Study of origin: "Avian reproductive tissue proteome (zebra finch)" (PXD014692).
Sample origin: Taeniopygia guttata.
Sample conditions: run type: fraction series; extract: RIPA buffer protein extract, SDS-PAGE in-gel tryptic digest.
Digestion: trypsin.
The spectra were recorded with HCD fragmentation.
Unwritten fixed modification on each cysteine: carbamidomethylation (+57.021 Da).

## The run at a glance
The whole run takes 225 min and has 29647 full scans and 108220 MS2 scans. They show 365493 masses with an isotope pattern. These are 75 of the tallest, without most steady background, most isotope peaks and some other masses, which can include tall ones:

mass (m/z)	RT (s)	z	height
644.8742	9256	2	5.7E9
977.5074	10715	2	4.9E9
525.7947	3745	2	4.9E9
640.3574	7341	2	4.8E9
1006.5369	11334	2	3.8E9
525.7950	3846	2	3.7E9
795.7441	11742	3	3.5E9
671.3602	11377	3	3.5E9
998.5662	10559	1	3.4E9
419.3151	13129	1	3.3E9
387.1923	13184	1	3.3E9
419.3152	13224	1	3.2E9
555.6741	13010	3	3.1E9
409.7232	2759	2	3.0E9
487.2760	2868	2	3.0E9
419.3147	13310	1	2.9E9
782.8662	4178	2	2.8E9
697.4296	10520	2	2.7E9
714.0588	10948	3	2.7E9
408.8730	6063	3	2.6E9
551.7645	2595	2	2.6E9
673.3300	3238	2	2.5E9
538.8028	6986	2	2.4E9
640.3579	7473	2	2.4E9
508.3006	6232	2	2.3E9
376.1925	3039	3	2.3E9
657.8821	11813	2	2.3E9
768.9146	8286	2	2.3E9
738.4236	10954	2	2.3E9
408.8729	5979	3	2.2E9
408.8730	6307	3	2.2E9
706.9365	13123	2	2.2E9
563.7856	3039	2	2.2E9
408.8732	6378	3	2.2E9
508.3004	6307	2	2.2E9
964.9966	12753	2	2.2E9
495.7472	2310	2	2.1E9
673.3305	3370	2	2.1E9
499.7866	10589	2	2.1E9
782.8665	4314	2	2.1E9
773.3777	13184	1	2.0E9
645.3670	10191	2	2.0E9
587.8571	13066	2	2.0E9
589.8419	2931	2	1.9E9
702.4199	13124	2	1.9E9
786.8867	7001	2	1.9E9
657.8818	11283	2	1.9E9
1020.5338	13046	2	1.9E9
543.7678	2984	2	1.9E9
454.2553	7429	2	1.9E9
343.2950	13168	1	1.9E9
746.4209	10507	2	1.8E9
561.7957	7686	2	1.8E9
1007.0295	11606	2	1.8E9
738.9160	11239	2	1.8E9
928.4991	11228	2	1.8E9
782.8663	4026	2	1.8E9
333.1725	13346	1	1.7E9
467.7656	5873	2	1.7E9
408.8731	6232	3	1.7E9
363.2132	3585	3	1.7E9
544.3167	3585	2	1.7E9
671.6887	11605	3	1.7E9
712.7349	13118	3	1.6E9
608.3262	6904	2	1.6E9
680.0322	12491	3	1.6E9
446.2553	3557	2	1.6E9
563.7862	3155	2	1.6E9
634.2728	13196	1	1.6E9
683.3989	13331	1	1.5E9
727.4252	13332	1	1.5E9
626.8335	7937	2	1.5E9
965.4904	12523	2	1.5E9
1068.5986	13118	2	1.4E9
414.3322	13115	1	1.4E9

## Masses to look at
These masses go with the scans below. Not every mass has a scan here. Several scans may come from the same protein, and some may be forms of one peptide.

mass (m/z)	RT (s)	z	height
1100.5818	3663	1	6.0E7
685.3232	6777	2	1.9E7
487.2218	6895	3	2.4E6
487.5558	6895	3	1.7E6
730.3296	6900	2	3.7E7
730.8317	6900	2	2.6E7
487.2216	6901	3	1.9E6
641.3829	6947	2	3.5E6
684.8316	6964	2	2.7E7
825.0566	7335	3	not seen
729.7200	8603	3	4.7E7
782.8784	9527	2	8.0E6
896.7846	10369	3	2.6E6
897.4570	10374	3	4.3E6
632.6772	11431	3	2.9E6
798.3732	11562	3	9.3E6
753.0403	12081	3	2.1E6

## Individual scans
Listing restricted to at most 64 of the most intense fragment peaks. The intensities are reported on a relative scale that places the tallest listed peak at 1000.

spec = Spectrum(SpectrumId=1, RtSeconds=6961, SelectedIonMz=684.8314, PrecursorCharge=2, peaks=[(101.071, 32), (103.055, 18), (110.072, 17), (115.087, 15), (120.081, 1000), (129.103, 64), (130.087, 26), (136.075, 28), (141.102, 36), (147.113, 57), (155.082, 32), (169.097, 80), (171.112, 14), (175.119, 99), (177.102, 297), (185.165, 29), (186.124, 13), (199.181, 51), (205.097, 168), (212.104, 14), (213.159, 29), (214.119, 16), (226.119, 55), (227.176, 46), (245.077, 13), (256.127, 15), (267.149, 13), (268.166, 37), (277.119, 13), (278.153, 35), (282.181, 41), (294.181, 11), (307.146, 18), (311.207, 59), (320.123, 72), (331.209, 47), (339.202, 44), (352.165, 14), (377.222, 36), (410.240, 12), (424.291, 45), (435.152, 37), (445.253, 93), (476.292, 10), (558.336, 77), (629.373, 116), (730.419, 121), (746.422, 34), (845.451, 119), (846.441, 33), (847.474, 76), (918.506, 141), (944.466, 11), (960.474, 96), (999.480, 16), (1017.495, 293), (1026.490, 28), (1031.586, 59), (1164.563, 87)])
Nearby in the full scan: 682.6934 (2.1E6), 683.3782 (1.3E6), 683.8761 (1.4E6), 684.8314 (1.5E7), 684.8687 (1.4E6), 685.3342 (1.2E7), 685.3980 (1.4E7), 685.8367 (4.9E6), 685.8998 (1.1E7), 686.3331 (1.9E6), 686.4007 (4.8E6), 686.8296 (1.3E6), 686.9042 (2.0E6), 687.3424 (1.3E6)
Assigned peaks: 120.081 is immonium F | 175.119 is y1 | 177.102 is a2 | 205.097 is b2 | 320.123 is int FGD | 331.209 is y3 | 352.165 is b3 | 435.152 is int FGDD | 445.253 is y4 | 558.336 is y5 | 629.373 is y6 | 730.419 is y7 | 845.451 is y8 | 960.474 is y9 | 999.480 is y10-H2O | 1017.495 is y10 | 1164.563 is y11
Suggested sequence: GFFGDDTALNGVR
Estimated probability: 99%
Further peaks fit a co-eluting peptide: LGPALATGNVVVMK (2+), giving 147.113 is y1 | 171.112 is b2 | 268.166 is b3 | 278.153 is y2 | 339.202 is b4 | 377.222 is y3 | 476.292 is y4 | 746.422 is y7 | 847.474 is y8 | 918.506 is y9 | 1031.586 is y10

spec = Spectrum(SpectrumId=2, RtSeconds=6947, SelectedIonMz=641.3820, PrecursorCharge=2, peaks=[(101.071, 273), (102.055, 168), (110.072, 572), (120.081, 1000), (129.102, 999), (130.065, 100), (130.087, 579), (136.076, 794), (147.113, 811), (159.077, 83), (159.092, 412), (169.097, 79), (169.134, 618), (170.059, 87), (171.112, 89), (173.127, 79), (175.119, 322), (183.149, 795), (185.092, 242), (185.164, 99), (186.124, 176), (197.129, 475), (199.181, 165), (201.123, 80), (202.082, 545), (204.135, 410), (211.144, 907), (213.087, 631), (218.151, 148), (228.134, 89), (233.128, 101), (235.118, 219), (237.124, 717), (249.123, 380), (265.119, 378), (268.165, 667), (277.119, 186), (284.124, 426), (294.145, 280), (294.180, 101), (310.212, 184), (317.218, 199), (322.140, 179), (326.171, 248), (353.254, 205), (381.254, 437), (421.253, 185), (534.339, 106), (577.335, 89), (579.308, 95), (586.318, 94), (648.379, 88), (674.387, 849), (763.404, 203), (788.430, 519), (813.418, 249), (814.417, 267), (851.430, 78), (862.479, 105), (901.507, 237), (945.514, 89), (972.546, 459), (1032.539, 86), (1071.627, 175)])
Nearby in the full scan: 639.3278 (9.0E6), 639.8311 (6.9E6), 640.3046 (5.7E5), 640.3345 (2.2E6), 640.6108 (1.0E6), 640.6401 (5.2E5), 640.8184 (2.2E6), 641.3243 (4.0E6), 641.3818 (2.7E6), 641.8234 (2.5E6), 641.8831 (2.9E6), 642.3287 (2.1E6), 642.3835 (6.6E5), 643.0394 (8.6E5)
Assigned peaks: 129.102 is y1-H2O | 130.087 is y1-NH3 | 136.076 is immonium Y | 147.113 is y1 | 183.149 is a2 | 201.123 is y2-NH3 | 211.144 is b2 | 218.151 is y2 | 268.165 is int PVA | 294.180 is int PPV | 310.212 is b3 | 353.254 is a4 | 381.254 is b4 | 577.335 is y5 | 674.387 is y6 | 788.430 is y7 | 901.507 is y8 | 972.546 is y9 | 1071.627 is y10
Suggested sequence: LPVAINPPVYAK
Estimated probability: 98%

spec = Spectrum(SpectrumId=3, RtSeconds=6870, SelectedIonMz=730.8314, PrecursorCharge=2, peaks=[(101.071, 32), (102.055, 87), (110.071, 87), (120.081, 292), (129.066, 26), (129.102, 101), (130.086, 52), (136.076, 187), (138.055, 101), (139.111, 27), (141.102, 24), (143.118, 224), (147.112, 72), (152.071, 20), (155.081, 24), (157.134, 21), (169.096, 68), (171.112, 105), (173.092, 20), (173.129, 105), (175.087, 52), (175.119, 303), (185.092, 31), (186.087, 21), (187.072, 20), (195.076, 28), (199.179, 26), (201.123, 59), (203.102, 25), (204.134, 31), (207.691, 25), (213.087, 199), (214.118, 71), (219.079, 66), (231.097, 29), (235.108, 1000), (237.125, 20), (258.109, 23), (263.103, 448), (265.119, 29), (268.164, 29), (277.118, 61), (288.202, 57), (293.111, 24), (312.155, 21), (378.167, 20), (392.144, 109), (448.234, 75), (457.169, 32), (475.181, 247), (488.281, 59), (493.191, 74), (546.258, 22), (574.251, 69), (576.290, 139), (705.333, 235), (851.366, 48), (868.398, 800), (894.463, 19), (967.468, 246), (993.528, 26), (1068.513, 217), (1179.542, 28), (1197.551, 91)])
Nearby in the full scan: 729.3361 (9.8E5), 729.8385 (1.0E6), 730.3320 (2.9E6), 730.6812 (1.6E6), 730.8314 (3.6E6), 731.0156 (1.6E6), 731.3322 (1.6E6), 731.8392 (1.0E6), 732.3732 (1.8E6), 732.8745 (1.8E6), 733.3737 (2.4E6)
Assigned peaks: 101.071 is immonium Q | 102.055 is immonium E | 120.081 is immonium F | 136.076 is immonium Y | 173.129 is int TV-CO | 175.119 is y1 | 201.123 is int TV | 203.102 is int ET-CO | 213.087 is int ET-H2O | 231.097 is int ET | 235.108 is a2 | 258.109 is int EQ | 263.103 is b2 | 265.119 is int YE-CO | 277.118 is int FE | 288.202 is y2 | 293.111 is int YE | 378.167 is int FET | 392.144 is b3 | 448.234 is y3 | 475.181 is b4-H2O | 493.191 is b4 | 574.251 is b5-H2O | 576.290 is y4 | 705.333 is y5 | 851.366 is y6-NH3 | 868.398 is y6 | 967.468 is y7 | 1068.513 is y8 | 1179.542 is y9-H2O | 1197.551 is y9
Suggested sequence: DFETVYEQCLR as its M+1 isotope
Estimated probability: 99%

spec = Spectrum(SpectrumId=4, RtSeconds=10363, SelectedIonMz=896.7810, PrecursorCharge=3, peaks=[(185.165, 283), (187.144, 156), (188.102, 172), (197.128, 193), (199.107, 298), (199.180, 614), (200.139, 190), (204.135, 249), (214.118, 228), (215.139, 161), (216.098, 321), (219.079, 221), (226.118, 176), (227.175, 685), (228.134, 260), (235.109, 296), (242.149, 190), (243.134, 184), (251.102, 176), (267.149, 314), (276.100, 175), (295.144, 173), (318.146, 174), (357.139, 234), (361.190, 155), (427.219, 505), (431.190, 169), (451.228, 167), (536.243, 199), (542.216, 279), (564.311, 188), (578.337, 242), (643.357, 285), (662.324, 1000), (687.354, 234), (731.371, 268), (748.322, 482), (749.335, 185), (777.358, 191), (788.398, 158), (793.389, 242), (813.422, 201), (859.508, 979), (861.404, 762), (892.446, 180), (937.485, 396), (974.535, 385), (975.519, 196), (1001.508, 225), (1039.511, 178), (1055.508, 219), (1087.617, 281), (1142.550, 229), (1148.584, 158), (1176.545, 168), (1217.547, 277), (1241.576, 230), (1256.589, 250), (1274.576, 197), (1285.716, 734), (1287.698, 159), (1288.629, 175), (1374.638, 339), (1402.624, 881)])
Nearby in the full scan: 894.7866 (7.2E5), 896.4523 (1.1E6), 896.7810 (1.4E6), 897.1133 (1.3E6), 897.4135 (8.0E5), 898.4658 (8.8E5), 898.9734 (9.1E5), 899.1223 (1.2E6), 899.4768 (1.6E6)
Assigned peaks: 200.139 is y2-H2O | 214.118 is int AAA | 251.102 is a2 | 357.139 is int PSGD | 361.190 is int AAAF | 427.219 is int PTLD | 536.243 is b4 | 578.337 is y6 | 643.357 is y13 2+ | 748.322 is b6 | 813.422 is y17-NH3 2+ | 859.508 is y9 | 861.404 is b7 | 974.535 is y10 | 1055.508 is b20 2+ | 1087.617 is y11 | 1217.547 is b11 | 1274.576 is b12 | 1285.716 is y13 | 1374.638 is a13 | 1402.624 is b13
Suggested sequence: DYTRPDLPSGDGQPTLDPAIAAAFAK as its M+1 isotope
Estimated probability: 90%

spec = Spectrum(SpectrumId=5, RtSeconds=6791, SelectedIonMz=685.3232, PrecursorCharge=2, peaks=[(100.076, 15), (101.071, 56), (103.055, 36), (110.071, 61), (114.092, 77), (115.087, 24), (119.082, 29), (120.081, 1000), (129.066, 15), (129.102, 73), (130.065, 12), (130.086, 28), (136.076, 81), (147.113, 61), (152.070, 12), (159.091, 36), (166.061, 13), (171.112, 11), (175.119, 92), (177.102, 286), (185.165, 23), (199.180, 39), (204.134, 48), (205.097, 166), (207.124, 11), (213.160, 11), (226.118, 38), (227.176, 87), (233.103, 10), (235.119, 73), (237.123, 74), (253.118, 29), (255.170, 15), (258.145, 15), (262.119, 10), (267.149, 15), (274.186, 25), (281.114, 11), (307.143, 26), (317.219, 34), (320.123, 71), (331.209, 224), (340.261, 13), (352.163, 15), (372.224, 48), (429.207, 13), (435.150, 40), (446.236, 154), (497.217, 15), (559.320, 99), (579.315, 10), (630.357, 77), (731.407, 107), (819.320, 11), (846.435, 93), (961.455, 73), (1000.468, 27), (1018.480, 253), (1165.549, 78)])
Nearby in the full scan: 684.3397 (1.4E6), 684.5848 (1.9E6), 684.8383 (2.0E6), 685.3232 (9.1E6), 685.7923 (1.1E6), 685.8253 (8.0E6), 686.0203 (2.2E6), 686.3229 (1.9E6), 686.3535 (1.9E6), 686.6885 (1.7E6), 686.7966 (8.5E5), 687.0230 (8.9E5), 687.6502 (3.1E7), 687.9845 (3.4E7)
Compared with scan 1, the neutral mass is about 0.98 Da heavier. Recurring here: scan 1's b2, b3, y1 and y3. Shifted by that mass: scan 1's y4 to 446.236, y5 to 559.320, y6 to 630.357, y7 to 731.407, y8 to 846.435.
Assigned peaks: 120.081 is immonium F | 175.119 is y1 | 177.102 is a2 | 205.097 is b2 | 274.186 is y2 | 320.123 is int FGD | 331.209 is y3 | 352.163 is b3 | 429.207 is y4-NH3 | 435.150 is int FGDD | 446.236 is y4 | 559.320 is y5 | 630.357 is y6 | 731.407 is y7 | 846.435 is y8 | 961.455 is y9 | 1000.468 is y10-H2O | 1018.480 is y10 | 1165.549 is y11
Suggested sequence: GFFGDDTALN[Deamidated]GVR
Estimated probability: 99%

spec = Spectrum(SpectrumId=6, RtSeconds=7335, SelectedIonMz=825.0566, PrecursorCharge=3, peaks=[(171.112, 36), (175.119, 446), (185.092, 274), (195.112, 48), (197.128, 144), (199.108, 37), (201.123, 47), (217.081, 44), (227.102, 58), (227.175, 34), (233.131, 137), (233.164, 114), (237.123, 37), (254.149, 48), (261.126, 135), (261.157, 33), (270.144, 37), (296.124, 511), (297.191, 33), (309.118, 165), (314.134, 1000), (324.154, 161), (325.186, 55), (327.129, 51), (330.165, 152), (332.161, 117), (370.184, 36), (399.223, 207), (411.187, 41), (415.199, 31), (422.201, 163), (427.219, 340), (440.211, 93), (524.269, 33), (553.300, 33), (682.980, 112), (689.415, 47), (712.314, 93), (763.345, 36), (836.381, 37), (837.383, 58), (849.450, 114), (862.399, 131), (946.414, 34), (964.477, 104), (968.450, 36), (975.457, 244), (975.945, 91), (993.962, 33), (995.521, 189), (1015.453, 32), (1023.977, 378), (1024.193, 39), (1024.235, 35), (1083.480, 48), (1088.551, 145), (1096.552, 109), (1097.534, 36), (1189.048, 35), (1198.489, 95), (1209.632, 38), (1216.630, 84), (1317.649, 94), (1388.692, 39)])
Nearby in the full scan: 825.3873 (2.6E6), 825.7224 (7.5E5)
Assigned peaks: none
Suggested sequence: not identified

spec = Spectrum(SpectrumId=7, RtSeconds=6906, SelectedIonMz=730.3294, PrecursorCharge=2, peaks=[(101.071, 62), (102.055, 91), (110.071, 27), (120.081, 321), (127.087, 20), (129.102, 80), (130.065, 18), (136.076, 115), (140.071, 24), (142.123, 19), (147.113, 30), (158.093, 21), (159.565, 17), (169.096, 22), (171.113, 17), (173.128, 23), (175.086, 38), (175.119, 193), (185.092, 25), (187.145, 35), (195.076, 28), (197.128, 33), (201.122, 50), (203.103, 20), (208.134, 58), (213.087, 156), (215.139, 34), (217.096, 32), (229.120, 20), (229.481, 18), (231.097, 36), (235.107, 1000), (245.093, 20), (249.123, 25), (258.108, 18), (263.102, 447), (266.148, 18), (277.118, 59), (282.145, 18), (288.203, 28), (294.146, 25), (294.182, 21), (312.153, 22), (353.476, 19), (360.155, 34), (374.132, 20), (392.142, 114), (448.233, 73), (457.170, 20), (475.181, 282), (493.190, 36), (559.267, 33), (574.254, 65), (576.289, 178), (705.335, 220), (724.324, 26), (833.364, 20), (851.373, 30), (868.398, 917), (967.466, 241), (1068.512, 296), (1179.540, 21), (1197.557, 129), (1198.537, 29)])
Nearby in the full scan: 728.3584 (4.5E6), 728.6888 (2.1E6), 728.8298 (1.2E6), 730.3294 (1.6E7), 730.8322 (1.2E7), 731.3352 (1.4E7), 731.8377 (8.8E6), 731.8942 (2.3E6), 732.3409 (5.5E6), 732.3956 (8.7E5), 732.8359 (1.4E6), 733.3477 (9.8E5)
Assigned peaks: 101.071 is immonium Q | 102.055 is immonium E | 120.081 is immonium F | 136.076 is immonium Y | 158.093 is y1-NH3 | 173.128 is int TV-CO | 175.119 is y1 | 201.122 is int TV | 203.103 is int ET-CO | 213.087 is int ET-H2O | 231.097 is int ET | 235.107 is a2 | 245.093 is b2-H2O | 249.123 is int FE-CO | 258.108 is int EQ | 263.102 is b2 | 277.118 is int FE | 288.203 is y2 | 374.132 is b3-H2O | 392.142 is b3 | 448.233 is y3 | 475.181 is b4-H2O | 493.190 is b4 | 559.267 is y4-NH3 | 574.254 is b5-H2O | 576.289 is y4 | 705.335 is y5 | 851.373 is y6-NH3 | 868.398 is y6 | 967.466 is y7 | 1068.512 is y8 | 1179.540 is y9-H2O | 1197.557 is y9
Suggested sequence: DFETVYEQCLR
Estimated probability: 99%

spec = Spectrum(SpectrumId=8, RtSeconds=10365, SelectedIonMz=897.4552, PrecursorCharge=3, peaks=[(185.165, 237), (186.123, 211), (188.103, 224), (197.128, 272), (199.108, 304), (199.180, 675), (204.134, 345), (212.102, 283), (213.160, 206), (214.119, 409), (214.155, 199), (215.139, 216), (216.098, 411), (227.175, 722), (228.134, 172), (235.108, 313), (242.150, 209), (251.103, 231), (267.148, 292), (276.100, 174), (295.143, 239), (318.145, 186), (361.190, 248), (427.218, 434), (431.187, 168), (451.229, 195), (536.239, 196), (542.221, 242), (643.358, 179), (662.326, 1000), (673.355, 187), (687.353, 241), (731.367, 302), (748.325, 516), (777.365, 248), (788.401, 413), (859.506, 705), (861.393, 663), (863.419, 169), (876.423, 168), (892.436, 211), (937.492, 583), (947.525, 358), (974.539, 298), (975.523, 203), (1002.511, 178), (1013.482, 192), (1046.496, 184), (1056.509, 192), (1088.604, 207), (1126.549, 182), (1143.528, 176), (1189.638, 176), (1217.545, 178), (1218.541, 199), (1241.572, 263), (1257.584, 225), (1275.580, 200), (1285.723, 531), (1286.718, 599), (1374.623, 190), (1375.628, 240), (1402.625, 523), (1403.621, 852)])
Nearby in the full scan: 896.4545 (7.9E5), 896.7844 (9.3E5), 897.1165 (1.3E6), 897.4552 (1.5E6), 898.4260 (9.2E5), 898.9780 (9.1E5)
Assigned peaks: 251.103 is a2 | 536.239 is b4 | 643.358 is y13 2+ | 748.325 is b6 | 859.506 is y9 | 974.539 is y10 | 1046.496 is b20-H2O 2+ | 1126.549 is b22 2+ | 1217.545 is b11 | 1218.541 is b11 M+1 | 1285.723 is y13 | 1286.718 is y13 M+1 | 1374.623 is a13 | 1375.628 is a13 M+1 | 1402.625 is b13 | 1403.621 is b13 M+1
Suggested sequence: DYTRPDLPSGDGQPTLDPAIAAAFAK as its M+3 isotope
Estimated probability: 90%

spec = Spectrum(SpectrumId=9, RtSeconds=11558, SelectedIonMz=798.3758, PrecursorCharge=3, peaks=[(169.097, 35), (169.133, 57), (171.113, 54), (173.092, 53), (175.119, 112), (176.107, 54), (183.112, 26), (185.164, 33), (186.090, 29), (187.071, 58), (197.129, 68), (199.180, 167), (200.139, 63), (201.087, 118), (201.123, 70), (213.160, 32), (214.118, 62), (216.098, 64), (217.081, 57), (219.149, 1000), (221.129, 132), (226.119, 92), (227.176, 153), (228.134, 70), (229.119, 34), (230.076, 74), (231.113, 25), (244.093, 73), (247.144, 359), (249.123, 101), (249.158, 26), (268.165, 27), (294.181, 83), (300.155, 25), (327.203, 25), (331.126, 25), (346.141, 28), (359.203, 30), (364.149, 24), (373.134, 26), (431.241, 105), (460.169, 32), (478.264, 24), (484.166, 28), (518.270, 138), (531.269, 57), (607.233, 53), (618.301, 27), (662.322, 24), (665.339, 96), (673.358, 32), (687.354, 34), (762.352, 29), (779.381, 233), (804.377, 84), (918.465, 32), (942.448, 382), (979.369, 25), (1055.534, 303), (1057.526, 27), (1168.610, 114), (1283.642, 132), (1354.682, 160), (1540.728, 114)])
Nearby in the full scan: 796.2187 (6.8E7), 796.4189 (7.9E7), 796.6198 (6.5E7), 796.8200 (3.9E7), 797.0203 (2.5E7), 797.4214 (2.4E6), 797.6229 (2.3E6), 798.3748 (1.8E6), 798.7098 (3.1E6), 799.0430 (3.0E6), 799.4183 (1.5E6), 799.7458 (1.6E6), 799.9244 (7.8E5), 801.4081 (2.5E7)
Assigned peaks: 173.092 is int EA-CO | 187.071 is int EG | 199.180 is int IL-CO | 201.087 is int EA | 201.123 is int DI-CO | 216.098 is int NE-CO | 217.081 is int TD | 219.149 is a2 | 221.129 is int FT-CO | 227.176 is int IL | 229.119 is int DI | 230.076 is int DN | 231.113 is int FT-H2O | 244.093 is int NE | 247.144 is b2 | 249.123 is int FT | 294.181 is y2 | 300.155 is int ADI | 331.126 is int TDN | 346.141 is int FTD-H2O | 364.149 is int FTD | 373.134 is int GEAD | 431.241 is y3 | 460.169 is int TDNE | 518.270 is y4 | 665.339 is y5 | 762.352 is y6-NH3 | 779.381 is y6 | 942.448 is y7 | 1055.534 is y8 | 1168.610 is y9 | 1283.642 is y10 | 1354.682 is y11 | 1540.728 is y13
Suggested sequence: FVFTDNEGEADILYNFSHFK
Estimated probability: 99%

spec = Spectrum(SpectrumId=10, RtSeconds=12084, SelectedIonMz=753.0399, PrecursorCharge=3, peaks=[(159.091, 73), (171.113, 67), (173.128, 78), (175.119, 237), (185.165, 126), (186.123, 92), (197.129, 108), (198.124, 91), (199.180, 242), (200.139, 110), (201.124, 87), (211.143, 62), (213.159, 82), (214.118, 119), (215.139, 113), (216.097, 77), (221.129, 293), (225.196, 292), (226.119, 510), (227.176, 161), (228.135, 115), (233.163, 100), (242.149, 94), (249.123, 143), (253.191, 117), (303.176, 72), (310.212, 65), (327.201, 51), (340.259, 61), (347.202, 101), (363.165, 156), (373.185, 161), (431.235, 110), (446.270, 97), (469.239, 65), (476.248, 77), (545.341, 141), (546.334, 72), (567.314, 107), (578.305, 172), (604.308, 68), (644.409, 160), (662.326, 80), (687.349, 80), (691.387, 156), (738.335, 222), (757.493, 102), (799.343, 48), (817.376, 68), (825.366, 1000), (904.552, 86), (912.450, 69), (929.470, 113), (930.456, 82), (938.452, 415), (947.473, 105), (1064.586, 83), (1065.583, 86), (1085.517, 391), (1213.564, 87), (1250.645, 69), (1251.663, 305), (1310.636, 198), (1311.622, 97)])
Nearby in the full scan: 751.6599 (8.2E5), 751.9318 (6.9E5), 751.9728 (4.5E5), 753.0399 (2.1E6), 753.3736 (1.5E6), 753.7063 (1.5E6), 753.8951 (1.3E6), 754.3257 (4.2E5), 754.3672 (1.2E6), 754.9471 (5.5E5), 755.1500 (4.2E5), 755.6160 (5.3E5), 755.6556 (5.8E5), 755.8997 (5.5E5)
Assigned peaks: 173.128 is int IS-CO | 175.119 is y1 | 198.124 is int PQ-CO | 200.139 is int NL-CO | 201.124 is int IS | 211.143 is int LP | 221.129 is a2 | 226.119 is int PQ | 228.135 is int NL | 242.149 is int LQ | 249.123 is b2 | 303.176 is y2 | 363.165 is b3 | 373.185 is int PQF | 431.235 is y3 | 476.248 is b4 | 578.305 is y4 | 604.308 is b5 | 687.349 is b6-H2O | 738.335 is y5 | 817.376 is b7-NH3 | 825.366 is y6 | 929.470 is b8-H2O | 930.456 is b8-NH3 | 938.452 is y7 | 947.473 is b8 | 1085.517 is y8 | 1213.564 is y9 | 1310.636 is y10
Suggested sequence: TFNLQTELPQFISCFQQR
Estimated probability: 99%

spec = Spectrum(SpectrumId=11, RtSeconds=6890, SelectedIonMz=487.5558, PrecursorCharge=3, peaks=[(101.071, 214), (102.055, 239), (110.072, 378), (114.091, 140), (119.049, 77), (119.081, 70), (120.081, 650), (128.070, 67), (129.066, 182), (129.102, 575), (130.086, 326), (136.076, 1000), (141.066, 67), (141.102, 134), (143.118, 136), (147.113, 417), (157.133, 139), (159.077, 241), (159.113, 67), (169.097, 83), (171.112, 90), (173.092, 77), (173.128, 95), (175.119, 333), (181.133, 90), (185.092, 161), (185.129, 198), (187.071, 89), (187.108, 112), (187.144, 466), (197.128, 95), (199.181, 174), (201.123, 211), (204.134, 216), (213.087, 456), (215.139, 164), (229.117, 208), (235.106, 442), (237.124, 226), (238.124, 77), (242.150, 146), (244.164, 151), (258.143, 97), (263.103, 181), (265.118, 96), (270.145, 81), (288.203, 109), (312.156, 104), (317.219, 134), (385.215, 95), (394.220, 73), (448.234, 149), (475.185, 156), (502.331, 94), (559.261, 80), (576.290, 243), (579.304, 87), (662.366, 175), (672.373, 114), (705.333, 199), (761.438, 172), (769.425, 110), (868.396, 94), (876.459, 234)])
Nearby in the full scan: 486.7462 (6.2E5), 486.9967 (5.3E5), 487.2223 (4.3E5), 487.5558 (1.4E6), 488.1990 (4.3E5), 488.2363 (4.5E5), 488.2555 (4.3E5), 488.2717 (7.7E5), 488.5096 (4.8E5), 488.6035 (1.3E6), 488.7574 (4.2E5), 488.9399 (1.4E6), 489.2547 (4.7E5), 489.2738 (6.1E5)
Assigned peaks: 101.071 is immonium Q | 102.055 is immonium E | 120.081 is immonium F | 136.076 is immonium Y | 175.119 is y1 | 235.106 is a2 | 263.103 is b2 | 288.203 is y2 | 448.234 is y3 | 475.185 is b4-H2O | 559.261 is y4-NH3 | 576.290 is y4 | 705.333 is y5 | 868.396 is y6
Suggested sequence: DFETVYEQCLR as its M+1 isotope
Estimated probability: 99%

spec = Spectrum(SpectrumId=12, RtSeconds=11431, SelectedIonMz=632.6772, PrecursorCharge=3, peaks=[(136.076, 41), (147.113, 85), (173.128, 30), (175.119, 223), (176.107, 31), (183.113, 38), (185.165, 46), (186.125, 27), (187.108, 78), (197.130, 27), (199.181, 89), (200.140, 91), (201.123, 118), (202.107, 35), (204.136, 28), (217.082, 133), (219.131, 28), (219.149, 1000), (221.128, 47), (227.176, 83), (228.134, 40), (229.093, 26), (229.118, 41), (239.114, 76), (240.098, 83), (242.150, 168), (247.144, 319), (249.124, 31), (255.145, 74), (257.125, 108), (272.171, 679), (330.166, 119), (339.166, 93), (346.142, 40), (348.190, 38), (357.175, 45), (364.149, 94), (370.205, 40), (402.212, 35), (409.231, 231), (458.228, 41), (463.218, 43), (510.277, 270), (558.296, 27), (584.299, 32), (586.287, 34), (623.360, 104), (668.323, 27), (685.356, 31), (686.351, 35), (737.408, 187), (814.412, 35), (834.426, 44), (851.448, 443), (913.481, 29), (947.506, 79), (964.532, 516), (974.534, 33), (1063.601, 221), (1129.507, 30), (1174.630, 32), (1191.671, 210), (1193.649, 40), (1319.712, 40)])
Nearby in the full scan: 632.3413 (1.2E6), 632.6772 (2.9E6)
Assigned peaks: 175.119 is y1 | 200.140 is int QV-CO | 201.123 is int DI-CO | 217.082 is int TD | 219.149 is a2 | 221.128 is int FT-CO | 228.134 is int QV | 229.093 is int NN | 229.118 is int DI | 239.114 is int TH | 242.150 is int IQ | 247.144 is b2 | 249.124 is int FT | 255.145 is y2-NH3 | 257.125 is int QQ | 272.171 is y2 | 330.166 is int TDI | 346.142 is int FTD-H2O | 348.190 is b3 | 357.175 is int DIQ | 364.149 is int FTD | 370.205 is int IQQ | 409.231 is y3 | 458.228 is int TDIQ | 463.218 is b4 | 510.277 is y4 | 558.296 is b5-H2O | 623.360 is y5 | 686.351 is b6-H2O | 737.408 is y6 | 814.412 is b7-H2O | 834.426 is y7-NH3 | 851.448 is y7 | 913.481 is b8-H2O | 947.506 is y8-NH3 | 964.532 is y8 | 1063.601 is y9 | 1174.630 is y10-NH3 | 1319.712 is y11
Suggested sequence: VFTDIQQVLNNLTHPR as its M+1 isotope
Estimated probability: 99%

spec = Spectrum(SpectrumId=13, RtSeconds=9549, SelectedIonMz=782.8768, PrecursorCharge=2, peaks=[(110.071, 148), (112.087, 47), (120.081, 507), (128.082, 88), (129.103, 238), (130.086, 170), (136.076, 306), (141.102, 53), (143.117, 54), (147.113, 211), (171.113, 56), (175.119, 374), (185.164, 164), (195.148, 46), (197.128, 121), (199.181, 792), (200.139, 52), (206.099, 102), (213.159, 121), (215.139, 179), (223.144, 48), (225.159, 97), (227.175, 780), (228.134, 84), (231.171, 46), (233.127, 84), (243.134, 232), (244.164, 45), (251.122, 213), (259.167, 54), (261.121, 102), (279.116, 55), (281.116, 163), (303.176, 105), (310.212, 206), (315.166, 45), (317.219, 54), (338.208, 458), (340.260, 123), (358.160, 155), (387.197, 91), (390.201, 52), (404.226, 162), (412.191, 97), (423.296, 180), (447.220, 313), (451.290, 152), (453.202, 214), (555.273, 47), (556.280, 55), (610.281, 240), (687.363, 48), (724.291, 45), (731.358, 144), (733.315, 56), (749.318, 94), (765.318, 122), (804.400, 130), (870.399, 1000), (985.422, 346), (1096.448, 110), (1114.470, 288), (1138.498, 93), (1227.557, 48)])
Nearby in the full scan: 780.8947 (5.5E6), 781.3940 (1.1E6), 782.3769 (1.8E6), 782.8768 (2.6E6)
Assigned peaks: 129.103 is y1-H2O | 130.086 is y1-NH3 | 136.076 is immonium Y | 147.113 is y1 | 197.128 is a2 | 310.212 is a3 | 338.208 is b3 | 340.260 is int LII | 358.160 is int IED | 390.201 is y3 | 423.296 is a4 | 447.220 is y4 | 451.290 is b4 | 610.281 is y5 | 724.291 is int PYYGNE | 870.399 is y7 | 985.422 is y8 | 1096.448 is y9-H2O | 1114.470 is y9 | 1227.557 is y10
Suggested sequence: [Gln->pyro-Glu]-QLIIEDPYYGNEK
Estimated probability: 99%

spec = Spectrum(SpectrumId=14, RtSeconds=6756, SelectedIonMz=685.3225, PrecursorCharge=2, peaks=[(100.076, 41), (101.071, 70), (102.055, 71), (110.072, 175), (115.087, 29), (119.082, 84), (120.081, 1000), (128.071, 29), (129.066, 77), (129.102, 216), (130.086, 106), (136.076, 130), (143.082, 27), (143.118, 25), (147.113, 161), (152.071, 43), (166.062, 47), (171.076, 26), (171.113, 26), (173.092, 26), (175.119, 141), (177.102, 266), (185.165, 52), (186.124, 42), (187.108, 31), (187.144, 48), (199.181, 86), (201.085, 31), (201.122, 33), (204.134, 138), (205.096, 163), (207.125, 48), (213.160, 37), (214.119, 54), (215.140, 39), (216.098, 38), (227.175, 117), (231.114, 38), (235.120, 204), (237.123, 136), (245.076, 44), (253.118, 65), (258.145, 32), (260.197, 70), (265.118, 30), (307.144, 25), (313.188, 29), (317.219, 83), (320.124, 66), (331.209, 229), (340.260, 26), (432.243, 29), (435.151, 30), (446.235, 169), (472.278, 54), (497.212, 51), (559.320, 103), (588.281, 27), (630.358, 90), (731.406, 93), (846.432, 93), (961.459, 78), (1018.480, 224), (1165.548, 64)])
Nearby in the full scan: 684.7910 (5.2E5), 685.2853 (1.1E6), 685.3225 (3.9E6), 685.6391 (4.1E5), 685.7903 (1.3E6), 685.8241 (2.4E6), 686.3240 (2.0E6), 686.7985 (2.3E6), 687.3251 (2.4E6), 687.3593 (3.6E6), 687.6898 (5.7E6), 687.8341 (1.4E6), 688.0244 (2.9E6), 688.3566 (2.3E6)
Same precursor as scan 5. Shared peaks include scan 5's y4, y5, y6, y7, y8, y9, y10 and y11.
Assigned peaks: 120.081 is immonium F | 173.092 is int TA | 175.119 is y1 | 177.102 is a2 | 205.096 is b2 | 320.124 is int FGD | 331.209 is y3 | 435.151 is int FGDD | 446.235 is y4 | 559.320 is y5 | 630.358 is y6 | 731.406 is y7 | 846.432 is y8 | 961.459 is y9 | 1018.480 is y10 | 1165.548 is y11
Suggested sequence: GFFGDDTALN[Deamidated]GVR
Estimated probability: 99%

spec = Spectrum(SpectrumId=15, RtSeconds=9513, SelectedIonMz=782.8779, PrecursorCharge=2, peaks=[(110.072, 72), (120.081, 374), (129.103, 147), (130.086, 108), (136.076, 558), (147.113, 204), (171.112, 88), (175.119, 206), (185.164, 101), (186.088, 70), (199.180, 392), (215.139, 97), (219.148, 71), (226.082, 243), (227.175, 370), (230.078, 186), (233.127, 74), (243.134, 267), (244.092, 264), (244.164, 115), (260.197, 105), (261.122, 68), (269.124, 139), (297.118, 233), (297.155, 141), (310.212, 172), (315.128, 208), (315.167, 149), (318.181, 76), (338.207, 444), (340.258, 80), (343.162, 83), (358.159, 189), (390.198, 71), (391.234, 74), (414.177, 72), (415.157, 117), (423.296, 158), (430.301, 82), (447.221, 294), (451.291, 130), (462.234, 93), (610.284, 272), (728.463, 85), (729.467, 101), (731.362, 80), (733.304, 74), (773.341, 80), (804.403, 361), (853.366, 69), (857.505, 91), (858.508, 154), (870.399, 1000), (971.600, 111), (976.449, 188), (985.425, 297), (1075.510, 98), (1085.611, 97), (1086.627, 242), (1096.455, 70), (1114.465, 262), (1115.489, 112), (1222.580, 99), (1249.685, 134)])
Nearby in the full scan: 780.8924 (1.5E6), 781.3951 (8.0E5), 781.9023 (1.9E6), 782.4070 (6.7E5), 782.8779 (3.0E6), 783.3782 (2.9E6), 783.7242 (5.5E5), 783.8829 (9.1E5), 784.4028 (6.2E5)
The same precursor as scan 13. The peaks in common include that scan's b4, y1, y3, y4, y5, y7, y8 and y9.
Assigned peaks: 129.103 is y1-H2O | 130.086 is y1-NH3 | 136.076 is immonium Y | 147.113 is y1 | 310.212 is a3 | 338.207 is b3 | 340.258 is int LII | 358.159 is int IED | 390.198 is y3 | 423.296 is a4 | 447.221 is y4 | 451.291 is b4 | 610.284 is y5 | 773.341 is y6 | 853.366 is y7-NH3 | 870.399 is y7 | 985.425 is y8 | 1096.455 is y9-H2O | 1114.465 is y9
Suggested sequence: [Gln->pyro-Glu]-QLIIEDPYYGNEK
Estimated probability: 99%
Further peaks fit a co-eluting peptide: ENAYDLEANLAVLK (2+), giving 244.092 is b2 | 260.197 is y2 | 315.128 is b3 | 430.301 is y4 | 728.463 is y7 | 857.505 is y8

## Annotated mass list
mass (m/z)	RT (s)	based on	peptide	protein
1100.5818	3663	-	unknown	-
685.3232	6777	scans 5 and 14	GFFGDDTALN[Deamidated]GVR	Vitelline membrane outer layer protein 1 homolog (A0A674HPD5)
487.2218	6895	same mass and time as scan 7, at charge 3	DFETVYEQCLR	ACP1
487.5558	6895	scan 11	DFETVYEQCLR as its M+1 isotope	ACP1
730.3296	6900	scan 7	DFETVYEQCLR	ACP1
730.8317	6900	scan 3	DFETVYEQCLR as its M+1 isotope	ACP1
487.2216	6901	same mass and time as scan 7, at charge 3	DFETVYEQCLR	ACP1
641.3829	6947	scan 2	LPVAINPPVYAK	TTLL12
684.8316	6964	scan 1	GFFGDDTALNGVR	Vitelline membrane outer layer protein 1 homolog (A0A674HPD5)
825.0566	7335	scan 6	unknown	-
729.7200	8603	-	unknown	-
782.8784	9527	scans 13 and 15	[Gln->pyro-Glu]-QLIIEDPYYGNEK	ACP1
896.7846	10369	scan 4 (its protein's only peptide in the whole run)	DYTRPDLPSGDGQPTLDPAIAAAFAK as its M+1 isotope	PTBP2 (rests on one peptide)
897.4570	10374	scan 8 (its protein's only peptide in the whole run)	DYTRPDLPSGDGQPTLDPAIAAAFAK as its M+3 isotope	PTBP2 (rests on one peptide)
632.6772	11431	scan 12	VFTDIQQVLNNLTHPR as its M+1 isotope	TTLL12
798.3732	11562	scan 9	FVFTDNEGEADILYNFSHFK	TTLL12
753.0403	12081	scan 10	TFNLQTELPQFISCFQQR	TTLL12

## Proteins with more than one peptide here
- Scans 2, 9, 10 and 12: 4 peptides of Tubulin tyrosine ligase like 12 (TTLL12, H0ZP61). These scans cover residues 273-284, 290-325 and 373-390 of its 627 residues.
- Scans 3, 7, 11, 13 and 15: 2 peptides of Low molecular weight phosphotyrosine protein phosphatase (ACP1, A0A674H2C2). These scans cover residues 234-257 of its 267 residues.